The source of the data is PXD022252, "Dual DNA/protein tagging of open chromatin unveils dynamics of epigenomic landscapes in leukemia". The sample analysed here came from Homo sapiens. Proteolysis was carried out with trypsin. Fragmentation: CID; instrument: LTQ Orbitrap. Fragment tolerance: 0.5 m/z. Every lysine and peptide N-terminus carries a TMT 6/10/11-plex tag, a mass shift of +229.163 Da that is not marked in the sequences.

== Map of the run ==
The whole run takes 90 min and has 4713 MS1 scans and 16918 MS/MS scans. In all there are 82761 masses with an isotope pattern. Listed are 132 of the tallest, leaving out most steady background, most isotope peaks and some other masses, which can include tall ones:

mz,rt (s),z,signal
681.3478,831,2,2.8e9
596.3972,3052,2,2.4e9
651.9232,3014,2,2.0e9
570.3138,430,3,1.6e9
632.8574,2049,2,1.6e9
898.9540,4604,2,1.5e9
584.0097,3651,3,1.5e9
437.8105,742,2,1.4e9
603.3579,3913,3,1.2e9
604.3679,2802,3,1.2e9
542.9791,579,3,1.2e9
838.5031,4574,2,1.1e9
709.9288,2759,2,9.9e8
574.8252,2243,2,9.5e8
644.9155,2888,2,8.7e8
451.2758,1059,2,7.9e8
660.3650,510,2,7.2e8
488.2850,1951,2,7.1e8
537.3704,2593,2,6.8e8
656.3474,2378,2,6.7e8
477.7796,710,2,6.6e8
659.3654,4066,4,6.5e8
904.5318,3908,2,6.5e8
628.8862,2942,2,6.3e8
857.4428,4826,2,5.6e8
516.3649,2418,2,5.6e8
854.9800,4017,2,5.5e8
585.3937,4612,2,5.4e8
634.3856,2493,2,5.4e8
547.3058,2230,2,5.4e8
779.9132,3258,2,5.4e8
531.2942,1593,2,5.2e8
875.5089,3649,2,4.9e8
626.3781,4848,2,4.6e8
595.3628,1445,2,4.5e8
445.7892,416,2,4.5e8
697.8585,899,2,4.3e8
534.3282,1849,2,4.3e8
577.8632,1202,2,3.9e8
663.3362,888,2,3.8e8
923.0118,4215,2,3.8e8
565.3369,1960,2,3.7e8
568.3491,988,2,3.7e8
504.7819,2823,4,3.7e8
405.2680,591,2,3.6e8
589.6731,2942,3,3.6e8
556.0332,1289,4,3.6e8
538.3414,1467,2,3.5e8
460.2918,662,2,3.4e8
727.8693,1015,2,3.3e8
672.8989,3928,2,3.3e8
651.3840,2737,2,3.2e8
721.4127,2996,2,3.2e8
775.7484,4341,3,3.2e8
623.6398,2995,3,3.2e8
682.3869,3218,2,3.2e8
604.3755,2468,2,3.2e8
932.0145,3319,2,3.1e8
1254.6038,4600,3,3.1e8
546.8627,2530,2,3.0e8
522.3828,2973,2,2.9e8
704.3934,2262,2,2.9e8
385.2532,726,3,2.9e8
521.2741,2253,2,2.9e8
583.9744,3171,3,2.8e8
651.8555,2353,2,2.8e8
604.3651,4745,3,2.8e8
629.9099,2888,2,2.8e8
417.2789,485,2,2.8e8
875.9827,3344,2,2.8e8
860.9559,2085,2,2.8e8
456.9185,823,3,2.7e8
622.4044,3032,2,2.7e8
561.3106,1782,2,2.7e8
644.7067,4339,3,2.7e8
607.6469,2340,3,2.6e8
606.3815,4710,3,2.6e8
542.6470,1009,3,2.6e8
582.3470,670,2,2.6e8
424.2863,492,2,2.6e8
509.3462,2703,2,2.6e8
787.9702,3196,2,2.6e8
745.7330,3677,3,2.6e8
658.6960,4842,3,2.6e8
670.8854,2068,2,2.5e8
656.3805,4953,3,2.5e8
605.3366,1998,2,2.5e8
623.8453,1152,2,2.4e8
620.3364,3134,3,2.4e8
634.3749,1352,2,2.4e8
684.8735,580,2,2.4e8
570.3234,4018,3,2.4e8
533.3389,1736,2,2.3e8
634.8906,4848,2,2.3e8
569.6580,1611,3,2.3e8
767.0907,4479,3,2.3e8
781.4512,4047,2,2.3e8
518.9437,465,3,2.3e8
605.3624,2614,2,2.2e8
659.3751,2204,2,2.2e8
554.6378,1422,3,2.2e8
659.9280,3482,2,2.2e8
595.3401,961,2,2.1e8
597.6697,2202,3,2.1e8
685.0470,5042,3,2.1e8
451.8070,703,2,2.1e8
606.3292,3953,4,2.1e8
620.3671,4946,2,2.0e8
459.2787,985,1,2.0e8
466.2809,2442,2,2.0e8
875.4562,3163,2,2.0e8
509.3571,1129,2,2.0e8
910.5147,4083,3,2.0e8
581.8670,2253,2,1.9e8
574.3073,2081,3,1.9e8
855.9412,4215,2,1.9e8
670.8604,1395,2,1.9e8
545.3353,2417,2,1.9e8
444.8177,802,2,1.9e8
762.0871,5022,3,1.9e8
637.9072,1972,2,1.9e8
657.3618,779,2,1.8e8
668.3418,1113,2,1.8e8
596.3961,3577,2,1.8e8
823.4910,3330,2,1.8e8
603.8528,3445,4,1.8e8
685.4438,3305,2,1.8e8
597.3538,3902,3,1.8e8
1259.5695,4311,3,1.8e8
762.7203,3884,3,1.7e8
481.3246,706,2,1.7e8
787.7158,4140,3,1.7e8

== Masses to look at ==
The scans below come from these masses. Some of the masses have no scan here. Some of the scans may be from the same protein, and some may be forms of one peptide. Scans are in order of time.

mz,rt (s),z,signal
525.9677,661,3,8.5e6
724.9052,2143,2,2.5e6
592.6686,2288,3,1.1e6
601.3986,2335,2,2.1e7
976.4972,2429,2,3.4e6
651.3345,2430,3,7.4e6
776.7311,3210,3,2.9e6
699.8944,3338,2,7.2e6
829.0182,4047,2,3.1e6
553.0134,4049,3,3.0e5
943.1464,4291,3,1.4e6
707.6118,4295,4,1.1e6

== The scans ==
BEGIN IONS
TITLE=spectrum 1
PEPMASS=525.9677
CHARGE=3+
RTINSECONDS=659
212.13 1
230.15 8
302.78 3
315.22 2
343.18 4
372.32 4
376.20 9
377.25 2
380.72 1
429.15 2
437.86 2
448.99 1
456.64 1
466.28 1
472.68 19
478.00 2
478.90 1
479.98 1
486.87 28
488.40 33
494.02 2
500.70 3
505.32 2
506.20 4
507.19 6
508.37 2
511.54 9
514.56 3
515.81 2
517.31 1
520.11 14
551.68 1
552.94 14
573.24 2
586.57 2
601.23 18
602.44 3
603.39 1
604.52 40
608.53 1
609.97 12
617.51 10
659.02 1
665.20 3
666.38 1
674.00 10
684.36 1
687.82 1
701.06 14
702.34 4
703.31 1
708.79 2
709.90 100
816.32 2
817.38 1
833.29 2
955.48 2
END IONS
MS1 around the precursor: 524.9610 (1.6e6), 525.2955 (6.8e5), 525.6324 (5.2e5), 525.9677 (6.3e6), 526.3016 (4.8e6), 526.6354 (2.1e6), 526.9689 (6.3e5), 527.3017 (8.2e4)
Sequence: IEETNRPMK
Est. probability: 99%
Protein: TRAF2 and NCK-interacting protein kinase (TNIK, Q9UKE5)
Annotation: 302.78 y3(2+), 343.18 b1, 376.20 y1, 377.25 y1 iso1, 486.87 b6(2+), 488.40 y6(2+), 507.19 y2, 508.37 y2 iso1, 520.11 precursor-18(3+), 552.94 y7(2+), 573.24 a3, 601.23 b3, 604.52 y3, 617.51 y8(2+), 702.34 b4, 703.31 b4 iso1, 816.32 b5, 817.38 b5 iso1

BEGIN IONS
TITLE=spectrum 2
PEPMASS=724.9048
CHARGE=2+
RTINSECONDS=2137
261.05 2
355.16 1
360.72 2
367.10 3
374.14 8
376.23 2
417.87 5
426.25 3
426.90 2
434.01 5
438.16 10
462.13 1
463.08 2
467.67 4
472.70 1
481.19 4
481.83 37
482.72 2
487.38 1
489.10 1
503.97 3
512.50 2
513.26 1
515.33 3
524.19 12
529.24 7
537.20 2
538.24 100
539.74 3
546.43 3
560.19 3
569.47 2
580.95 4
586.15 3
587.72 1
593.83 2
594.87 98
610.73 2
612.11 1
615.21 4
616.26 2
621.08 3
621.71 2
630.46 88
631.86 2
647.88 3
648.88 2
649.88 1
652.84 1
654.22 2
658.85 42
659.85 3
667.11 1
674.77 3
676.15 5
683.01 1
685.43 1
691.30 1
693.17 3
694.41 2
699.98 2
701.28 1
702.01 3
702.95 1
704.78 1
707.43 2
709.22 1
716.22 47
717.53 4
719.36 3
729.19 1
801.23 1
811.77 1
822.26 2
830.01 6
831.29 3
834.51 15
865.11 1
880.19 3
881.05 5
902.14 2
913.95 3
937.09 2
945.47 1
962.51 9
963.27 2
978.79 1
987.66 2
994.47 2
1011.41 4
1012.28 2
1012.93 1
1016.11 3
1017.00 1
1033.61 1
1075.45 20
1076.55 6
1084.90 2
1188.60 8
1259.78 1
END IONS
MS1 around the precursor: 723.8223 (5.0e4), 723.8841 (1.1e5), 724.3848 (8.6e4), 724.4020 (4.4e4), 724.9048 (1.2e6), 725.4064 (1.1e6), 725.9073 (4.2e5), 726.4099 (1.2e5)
Sequence: HAPLADQILAGN
Est. probability: 99%
Protein: Bystin (BYSL, Q13895)
Annotation: 367.10 b1, 374.14 y4, 438.16 b2, 481.83 b7(2+), 538.24 b8(2+), 594.87 b9(2+), 615.21 y6, 630.46 b10(2+) or b4-18, 658.85 b11(2+), 716.22 precursor-18(2+), 719.36 b5, 834.51 b6, 962.51 b7, 1011.41 y10, 1012.28 y10 iso1, 1075.45 b8, 1076.55 b8 iso1, 1188.60 b9

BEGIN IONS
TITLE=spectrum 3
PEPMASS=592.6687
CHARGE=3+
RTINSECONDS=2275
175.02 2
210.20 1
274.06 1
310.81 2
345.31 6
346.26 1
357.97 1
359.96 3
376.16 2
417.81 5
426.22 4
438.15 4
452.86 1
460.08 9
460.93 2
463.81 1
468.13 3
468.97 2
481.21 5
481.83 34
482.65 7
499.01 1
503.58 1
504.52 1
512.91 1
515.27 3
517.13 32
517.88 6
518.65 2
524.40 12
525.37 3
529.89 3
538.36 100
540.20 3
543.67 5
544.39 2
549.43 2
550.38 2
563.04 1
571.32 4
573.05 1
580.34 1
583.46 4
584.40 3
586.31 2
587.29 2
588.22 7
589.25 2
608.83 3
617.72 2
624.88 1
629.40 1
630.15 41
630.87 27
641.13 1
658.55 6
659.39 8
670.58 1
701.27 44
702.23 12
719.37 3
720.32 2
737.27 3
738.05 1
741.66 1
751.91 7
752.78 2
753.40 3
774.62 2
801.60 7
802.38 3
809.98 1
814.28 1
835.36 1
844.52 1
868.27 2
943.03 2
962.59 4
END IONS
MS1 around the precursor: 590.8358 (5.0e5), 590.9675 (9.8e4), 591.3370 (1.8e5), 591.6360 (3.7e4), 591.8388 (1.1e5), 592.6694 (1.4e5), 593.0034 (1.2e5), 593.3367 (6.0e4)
Relative to scan 2, the neutral mass is about 327.19 Da heavier. The peaks in common include scan 2's b2, b5, b7(2+) and b8(2+). Shifted by that mass: that scan's y4 to 701.27 (y7 here).
Sequence: HAPLADQILAGN[+0.9840]AVR
Est. probability: 95%
Protein: Bystin (BYSL, Q13895)
Annotation: 175.02 y1, 417.81 b6(2+), 438.15 b2, 460.08 y4, 460.93 y4 iso1, 481.83 b7(2+), 517.13 y5, 538.36 b8(2+), 588.22 y6, 589.25 y6 iso1, 630.15 b10(2+), 701.27 y7, 702.23 y7 iso1, 719.37 b5, 720.32 b5 iso1, 751.91 b13(2+), 801.60 b14(2+)

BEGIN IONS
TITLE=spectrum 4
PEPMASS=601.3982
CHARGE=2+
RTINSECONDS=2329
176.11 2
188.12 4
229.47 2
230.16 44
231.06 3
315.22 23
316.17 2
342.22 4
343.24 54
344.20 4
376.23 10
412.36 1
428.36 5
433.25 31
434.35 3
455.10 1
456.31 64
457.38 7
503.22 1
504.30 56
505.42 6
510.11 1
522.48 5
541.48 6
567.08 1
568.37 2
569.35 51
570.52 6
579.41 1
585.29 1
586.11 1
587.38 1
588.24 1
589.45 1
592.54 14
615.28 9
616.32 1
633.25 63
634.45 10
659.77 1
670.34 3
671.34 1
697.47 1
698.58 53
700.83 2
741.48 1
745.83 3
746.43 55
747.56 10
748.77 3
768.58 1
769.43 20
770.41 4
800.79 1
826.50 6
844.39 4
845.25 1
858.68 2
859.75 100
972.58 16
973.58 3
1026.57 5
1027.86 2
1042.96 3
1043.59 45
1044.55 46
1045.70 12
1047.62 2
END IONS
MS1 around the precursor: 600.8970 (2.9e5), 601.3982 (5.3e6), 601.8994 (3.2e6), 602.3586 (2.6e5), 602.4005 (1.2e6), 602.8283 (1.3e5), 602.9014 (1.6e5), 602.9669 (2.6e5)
Sequence: ILIEAGK
Est. probability: 99%
Protein: Chloride channel CLIC-like protein 1 (CLCC1, Q96S66)
Annotation: 315.22 a1, 343.24 b1, 376.23 y1, 428.36 a2, 433.25 y2, 434.35 y2 iso1, 456.31 b2, 457.38 b2 iso1, 504.30 y3, 505.42 y3 iso1, 541.48 a3, 569.35 b3, 570.52 b3 iso1, 592.54 precursor-18(2+), 615.28 y4-18, 633.25 y4, 670.34 a4, 698.58 b4, 746.43 y5, 747.56 y5 iso1, 769.43 b5, 770.41 b5 iso1, 826.50 b6

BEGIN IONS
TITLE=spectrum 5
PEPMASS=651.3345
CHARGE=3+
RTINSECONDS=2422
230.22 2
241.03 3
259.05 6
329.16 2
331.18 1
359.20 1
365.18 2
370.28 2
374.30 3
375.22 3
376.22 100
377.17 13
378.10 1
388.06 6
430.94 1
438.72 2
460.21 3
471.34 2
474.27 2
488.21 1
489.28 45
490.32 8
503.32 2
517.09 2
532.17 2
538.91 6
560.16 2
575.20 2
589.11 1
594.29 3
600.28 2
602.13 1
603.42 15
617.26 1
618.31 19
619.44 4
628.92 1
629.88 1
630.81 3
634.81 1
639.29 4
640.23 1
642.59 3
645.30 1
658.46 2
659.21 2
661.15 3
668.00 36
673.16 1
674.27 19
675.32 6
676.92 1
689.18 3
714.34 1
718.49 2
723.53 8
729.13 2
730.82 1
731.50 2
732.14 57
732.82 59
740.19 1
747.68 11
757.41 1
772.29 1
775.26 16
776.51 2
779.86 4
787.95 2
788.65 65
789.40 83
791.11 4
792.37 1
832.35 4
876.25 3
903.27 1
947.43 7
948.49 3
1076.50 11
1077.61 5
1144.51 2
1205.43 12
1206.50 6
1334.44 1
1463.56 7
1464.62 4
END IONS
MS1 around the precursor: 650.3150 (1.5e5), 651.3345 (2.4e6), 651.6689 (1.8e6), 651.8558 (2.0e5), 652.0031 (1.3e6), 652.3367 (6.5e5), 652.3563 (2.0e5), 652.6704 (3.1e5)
Sequence: VMDVTGDEEEEIK
Est. probability: 99%
Protein: TRAF2 and NCK-interacting protein kinase (TNIK, Q9UKE5)
Annotation: 374.30 y4(2+), 376.22 y1, 377.17 y1 iso1, 438.72 y5(2+), 460.21 b2, 489.28 y2, 490.32 y2 iso1, 538.91 b8(2+), 594.29 b9-18(2+), 600.28 y3-18, 603.42 b9(2+), 618.31 y3, 619.44 y3 iso1, 630.81 y9-18(2+), 668.00 b10(2+), 674.27 b4, 675.32 b4 iso1, 689.18 y10(2+), 732.82 b11(2+), 775.26 b5, 779.86 b12-18(2+), 788.65 b12(2+), 832.35 b6, 947.43 b7, 948.49 b7 iso1, 1076.50 b8, 1077.61 b8 iso1, 1205.43 b9, 1206.50 b9 iso1, 1463.56 b11, 1464.62 b11 iso1

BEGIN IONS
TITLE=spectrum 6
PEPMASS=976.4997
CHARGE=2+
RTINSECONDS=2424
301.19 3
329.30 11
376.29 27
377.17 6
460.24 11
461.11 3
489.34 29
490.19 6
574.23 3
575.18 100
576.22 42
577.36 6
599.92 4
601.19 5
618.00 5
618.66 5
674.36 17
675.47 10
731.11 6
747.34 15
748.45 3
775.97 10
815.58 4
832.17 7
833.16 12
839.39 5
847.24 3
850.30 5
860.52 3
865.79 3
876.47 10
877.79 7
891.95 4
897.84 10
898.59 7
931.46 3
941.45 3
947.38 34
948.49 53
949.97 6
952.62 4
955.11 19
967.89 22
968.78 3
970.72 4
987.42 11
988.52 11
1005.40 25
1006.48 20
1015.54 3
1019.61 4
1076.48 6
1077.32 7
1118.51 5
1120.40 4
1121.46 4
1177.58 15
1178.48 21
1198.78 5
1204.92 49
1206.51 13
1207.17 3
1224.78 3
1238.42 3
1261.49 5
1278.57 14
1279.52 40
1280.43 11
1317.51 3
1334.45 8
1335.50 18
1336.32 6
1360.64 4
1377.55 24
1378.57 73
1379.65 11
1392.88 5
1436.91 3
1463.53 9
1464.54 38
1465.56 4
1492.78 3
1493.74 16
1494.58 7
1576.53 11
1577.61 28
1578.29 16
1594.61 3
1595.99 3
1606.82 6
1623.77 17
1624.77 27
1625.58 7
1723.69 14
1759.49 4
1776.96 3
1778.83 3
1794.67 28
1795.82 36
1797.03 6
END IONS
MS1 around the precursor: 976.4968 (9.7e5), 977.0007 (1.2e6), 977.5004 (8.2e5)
The same neutral mass as scan 5, at another charge and at about the same time. Shared peaks include that scan's b2, b4, b7, b8, b11, y1 and y2.
Sequence: VMDVTGDEEEEIK
Est. probability: 99%
Protein: TRAF2 and NCK-interacting protein kinase (TNIK, Q9UKE5)
Annotation: 301.19 a1, 329.30 b1, 376.29 y1, 377.17 y1 iso1, 460.24 b2, 461.11 b2 iso1, 489.34 y2, 490.19 y2 iso1, 575.18 b3, 576.22 b3 iso1, 674.36 b4, 675.47 b4 iso1, 747.34 y4 or a5, 876.47 y5, 947.38 b7, 987.42 y6-18, 1005.40 y6, 1006.48 y6 iso1, 1076.48 b8, 1120.40 y7, 1177.58 y8, 1261.49 y9-17, 1278.57 y9, 1334.45 b10, 1360.64 y10-17, 1377.55 y10, 1463.53 b11, 1492.78 y11, 1576.53 b12, 1606.82 y12-17, 1623.77 y12

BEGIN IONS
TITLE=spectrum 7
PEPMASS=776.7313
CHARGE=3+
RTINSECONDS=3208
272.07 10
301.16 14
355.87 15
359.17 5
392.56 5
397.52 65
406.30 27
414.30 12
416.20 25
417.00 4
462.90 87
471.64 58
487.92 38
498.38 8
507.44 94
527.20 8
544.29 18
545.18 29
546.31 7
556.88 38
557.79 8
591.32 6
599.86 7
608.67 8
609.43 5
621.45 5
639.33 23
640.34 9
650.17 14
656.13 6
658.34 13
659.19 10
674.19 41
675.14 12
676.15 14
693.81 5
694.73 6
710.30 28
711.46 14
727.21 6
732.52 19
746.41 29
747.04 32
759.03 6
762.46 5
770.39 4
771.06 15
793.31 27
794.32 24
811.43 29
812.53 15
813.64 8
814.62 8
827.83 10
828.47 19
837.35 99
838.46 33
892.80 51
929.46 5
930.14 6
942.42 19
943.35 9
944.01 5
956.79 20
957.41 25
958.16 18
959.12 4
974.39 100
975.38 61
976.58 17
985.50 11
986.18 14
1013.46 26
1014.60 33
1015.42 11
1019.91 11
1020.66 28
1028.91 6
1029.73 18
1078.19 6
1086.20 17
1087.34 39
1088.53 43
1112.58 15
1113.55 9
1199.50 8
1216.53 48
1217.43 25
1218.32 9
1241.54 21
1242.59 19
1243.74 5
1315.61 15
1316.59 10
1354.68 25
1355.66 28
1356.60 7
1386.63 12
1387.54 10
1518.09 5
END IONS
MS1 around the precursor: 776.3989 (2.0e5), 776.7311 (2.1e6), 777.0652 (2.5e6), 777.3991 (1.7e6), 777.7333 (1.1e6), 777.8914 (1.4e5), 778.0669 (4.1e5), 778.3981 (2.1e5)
Sequence: ALGPAATMAVELHYEEGSPR
Est. probability: 99%
Protein: Phospholipid transfer protein C2CD2L (C2CD2L, O14523)
Annotation: 272.07 y2, 301.16 b1, 355.87 b6(2+), 359.17 y3, 406.30 y10(3+) or b7(2+), 414.30 b2, 416.20 y4, 417.00 y4 iso1, 462.90 y12(3+), 487.92 y8(2+), 507.44 b9(2+), 527.20 y5-18, 544.29 y9(2+), 545.18 y5, 546.31 y5 iso1, 556.88 b10(2+), 599.86 y10-18(2+), 608.67 y10(2+), 639.33 b5, 640.34 b5 iso1, 658.34 y11(2+), 674.19 y6, 675.14 y6 iso1, 693.81 y12(2+), 710.30 b6, 711.46 b6 iso1, 746.41 b13(2+), 771.06 precursor-18(3+), 811.43 b7, 812.53 b7 iso1, 827.83 b14(2+), 837.35 y7, 838.46 y7 iso1, 892.80 b15(2+), 929.46 y17(2+), 942.42 b8, 943.35 b8 iso1, 957.41 y8-17 or b16(2+), 974.39 y8, 975.38 y8 iso1, 985.50 b17(2+) or a9, 1013.46 b9, 1014.60 y19(2+), 1019.91 b18-18(2+), 1028.91 b18(2+), 1087.34 y9, 1112.58 b10, 1113.55 b10 iso1, 1199.50 y10-17, 1216.53 y10, 1217.43 y10 iso1, 1241.54 b11, 1242.59 b11 iso1, 1315.61 y11, 1316.59 y11 iso1, 1354.68 b12, 1386.63 y12, 1387.54 y12 iso1

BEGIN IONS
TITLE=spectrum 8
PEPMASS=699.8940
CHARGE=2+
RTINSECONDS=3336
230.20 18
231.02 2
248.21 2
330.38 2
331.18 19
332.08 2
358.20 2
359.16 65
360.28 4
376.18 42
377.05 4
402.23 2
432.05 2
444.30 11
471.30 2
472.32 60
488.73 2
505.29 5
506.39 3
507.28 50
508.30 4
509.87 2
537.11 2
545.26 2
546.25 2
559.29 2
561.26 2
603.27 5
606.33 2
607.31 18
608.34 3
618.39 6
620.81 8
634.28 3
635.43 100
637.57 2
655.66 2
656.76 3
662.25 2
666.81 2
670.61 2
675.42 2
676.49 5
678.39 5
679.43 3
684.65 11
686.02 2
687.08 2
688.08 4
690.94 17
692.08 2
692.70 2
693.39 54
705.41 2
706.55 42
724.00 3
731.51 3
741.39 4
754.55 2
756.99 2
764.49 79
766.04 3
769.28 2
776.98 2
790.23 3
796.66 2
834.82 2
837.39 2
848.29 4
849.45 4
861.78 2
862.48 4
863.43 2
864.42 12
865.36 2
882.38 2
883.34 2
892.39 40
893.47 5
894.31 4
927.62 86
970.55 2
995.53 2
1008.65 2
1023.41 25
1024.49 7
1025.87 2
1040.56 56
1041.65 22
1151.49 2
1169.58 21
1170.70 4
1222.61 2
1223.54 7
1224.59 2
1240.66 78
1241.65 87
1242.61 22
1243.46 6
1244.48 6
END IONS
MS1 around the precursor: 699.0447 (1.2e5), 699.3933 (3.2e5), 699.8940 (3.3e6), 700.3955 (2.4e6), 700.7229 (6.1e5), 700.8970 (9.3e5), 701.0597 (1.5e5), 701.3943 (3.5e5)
Sequence: ELYAWMK
Est. probability: 99%
Protein: Probable JmjC domain-containing histone demethylation protein 2C (JMJD1C, Q15652)
Annotation: 331.18 a1, 359.16 b1, 360.28 b1 iso1, 376.18 y1, 377.05 y1 iso1, 444.30 a2, 472.32 b2, 507.28 y2, 508.30 y2 iso1, 607.31 a3, 635.43 b3, 675.42 y3-18, 676.49 y3-17, 678.39 a4, 690.94 precursor-18(2+), 693.39 y3, 706.55 b4, 764.49 y4, 864.42 a5, 892.39 b5, 893.47 b5 iso1, 927.62 y5, 995.53 a6, 1023.41 b6, 1024.49 b6 iso1, 1040.56 y6, 1041.65 y6 iso1

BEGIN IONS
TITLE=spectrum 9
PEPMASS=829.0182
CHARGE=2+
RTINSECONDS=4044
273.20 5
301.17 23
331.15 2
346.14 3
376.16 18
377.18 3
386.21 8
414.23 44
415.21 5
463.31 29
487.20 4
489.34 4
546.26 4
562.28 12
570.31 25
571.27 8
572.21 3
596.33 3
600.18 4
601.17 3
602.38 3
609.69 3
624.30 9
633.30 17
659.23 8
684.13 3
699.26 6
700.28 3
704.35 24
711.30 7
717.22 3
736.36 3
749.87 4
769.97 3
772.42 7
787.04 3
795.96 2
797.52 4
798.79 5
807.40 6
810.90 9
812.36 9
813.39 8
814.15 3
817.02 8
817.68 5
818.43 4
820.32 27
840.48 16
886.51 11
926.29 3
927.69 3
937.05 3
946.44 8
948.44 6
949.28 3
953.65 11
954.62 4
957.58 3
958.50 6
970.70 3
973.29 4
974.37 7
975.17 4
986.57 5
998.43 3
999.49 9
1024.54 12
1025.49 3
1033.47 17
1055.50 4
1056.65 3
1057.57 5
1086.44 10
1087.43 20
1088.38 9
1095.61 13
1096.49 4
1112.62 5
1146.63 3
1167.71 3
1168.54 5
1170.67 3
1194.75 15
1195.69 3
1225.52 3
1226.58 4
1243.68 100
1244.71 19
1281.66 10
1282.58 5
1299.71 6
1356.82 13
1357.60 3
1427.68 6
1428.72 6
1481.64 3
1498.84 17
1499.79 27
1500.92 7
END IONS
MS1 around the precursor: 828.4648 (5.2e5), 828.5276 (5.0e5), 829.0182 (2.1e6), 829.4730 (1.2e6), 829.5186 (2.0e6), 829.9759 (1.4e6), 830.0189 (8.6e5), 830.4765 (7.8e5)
Sequence: ALPISEIAAVSK
Est. probability: 99%
Protein: Trifunctional enzyme subunit alpha, mitochondrial (HADHA, P40939)
Annotation: 273.20 a1, 301.17 b1, 376.16 y1, 377.18 y1 iso1, 386.21 a2, 414.23 b2, 415.21 b2 iso1, 463.31 y2, 562.28 y3, 596.33 a4, 624.30 b4, 633.30 y4, 704.35 y5, 840.48 b6, 946.44 y7, 953.65 b7, 954.62 b7 iso1, 1024.54 b8, 1025.49 b8 iso1, 1033.47 y8, 1095.61 b9, 1096.49 b9 iso1, 1146.63 y9, 1194.75 b10, 1195.69 b10 iso1, 1243.68 y10, 1244.71 y10 iso1, 1281.66 b11, 1282.58 b11 iso1, 1356.82 y11

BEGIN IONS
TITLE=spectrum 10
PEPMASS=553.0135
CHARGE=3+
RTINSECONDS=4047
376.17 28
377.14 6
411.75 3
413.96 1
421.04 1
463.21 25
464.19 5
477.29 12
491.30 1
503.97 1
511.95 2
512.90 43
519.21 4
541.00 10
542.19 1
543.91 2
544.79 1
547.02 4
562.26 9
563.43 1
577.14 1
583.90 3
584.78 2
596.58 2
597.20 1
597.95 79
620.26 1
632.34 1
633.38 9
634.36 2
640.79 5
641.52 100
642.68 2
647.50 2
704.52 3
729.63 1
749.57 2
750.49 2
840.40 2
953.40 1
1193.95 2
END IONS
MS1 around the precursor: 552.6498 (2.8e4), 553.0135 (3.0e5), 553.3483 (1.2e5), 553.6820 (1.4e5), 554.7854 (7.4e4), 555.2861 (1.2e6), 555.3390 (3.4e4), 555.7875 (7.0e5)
Same neutral mass as scan 9, at another charge and at about the same time. Shared peaks include scan 9's b6, y1, y2, y3, y4 and y5.
Sequence: ALPISEIAAVSK
Est. probability: 99%
Protein: Trifunctional enzyme subunit alpha, mitochondrial (HADHA, P40939)
Annotation: 376.17 y1, 377.14 y1 iso1, 411.75 b6-18(2+), 463.21 y2, 464.19 y2 iso1, 477.29 b7(2+), 512.90 b8(2+), 547.02 precursor-18(3+), 562.26 y3, 563.43 y3 iso1, 597.95 b10(2+), 633.38 y4, 634.36 y4 iso1, 641.52 b11(2+), 704.52 y5, 840.40 b6

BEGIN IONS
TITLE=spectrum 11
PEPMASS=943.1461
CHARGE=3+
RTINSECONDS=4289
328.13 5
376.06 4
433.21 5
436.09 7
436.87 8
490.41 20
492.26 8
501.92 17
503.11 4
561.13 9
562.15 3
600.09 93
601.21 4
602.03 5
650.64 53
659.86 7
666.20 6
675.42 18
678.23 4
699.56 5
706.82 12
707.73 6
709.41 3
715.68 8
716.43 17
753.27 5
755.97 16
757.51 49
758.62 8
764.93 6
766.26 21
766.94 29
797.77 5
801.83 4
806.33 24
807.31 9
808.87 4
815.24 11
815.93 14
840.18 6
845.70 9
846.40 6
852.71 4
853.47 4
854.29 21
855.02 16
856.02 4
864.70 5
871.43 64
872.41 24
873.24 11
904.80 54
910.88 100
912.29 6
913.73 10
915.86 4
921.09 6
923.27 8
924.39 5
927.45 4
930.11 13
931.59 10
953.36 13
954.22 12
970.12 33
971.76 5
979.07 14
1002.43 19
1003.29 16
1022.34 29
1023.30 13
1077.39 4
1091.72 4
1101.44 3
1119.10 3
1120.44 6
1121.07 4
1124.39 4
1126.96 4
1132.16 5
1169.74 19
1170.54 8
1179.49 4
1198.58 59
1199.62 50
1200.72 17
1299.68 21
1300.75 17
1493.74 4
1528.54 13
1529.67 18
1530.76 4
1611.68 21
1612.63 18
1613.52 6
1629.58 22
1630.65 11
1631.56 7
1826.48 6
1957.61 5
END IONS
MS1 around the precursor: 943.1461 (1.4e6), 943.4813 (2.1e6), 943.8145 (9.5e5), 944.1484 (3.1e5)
Sequence: EGSYSSLS[+79.9663]PPTLTPVMPVNAGGK
Est. probability: 85%
Not ruled out: EGSYSS[+79.9663]LSPPTLTPVMPVNAGGK [5%]
The site of the modification is ambiguous.
Protein: Probable JmjC domain-containing histone demethylation protein 2C (JMJD1C, Q15652)
Annotation for the leading candidate: 376.06 y1, 433.21 y2, 490.41 y3, 501.92 y8(2+), 561.13 y4, 562.15 y4 iso1, 600.09 y10(2+), 650.64 y11(2+), 666.20 b4, 675.42 y5, 706.82 y12(2+), 753.27 b5, 755.97 b12-18(2+), 757.51 y13(2+), 764.93 b12(2+), 766.26 b13-98(2+), 806.33 y14(2+) or b13-18(2+), 815.24 b13(2+) or b14-98(2+), 840.18 b6, 853.47 y7-18, 854.29 y15(2+) or y7-17, 871.43 y7, 872.41 y7 iso1, 904.80 b15-18(2+), 910.88 precursor-98(3+), 913.73 b15(2+), 930.11 b16-98(2+), 953.36 b7, 970.12 b16-18(2+), 979.07 b16(2+), 1002.43 y8, 1022.34 b8-98, 1023.30 b8-98 iso1, 1101.44 y9, 1120.44 b8, 1169.74 b20(2+), 1198.58 y10, 1199.62 y10 iso1, 1299.68 y11, 1300.75 y11 iso1, 1528.54 b12, 1611.68 b13-18, 1612.63 b13-18 iso1, 1629.58 b13, 1630.65 b13 iso1

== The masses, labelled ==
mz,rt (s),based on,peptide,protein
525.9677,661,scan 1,IEETNRPMK,TNIK
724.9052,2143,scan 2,HAPLADQILAGN,BYSL
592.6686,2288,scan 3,HAPLADQILAGN[+0.9840]AVR,BYSL
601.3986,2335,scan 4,ILIEAGK,CLCC1
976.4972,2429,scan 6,VMDVTGDEEEEIK,TNIK
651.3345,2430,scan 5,VMDVTGDEEEEIK,TNIK
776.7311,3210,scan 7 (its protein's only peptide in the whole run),ALGPAATMAVELHYEEGSPR,C2CD2L (rests on one peptide)
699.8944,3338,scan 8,ELYAWMK,JMJD1C
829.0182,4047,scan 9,ALPISEIAAVSK,HADHA
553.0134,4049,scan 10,ALPISEIAAVSK,HADHA
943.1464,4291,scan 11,EGSYSSLS[+79.9663]PPTLTPVMPVNAGGK (site uncertain),JMJD1C
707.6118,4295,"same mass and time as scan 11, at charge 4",EGSYSSLS[+79.9663]PPTLTPVMPVNAGGK (site uncertain),JMJD1C

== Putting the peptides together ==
- Scans 1, 5 and 6: 2 peptides of TRAF2 and NCK-interacting protein kinase (TNIK, Q9UKE5). These scans cover residues 55-67 and 816-824 of its 1360 residues.
- Scans 2 and 3: 2 peptides of Bystin (BYSL, Q13895). These scans cover residues 16-30 of its 437 residues.
- Scans 8 and 11: 2 peptides of Probable JmjC domain-containing histone demethylation protein 2C (JMJD1C, Q15652). These scans cover residues 1221-1243 and 1884-1890 of its 2540 residues.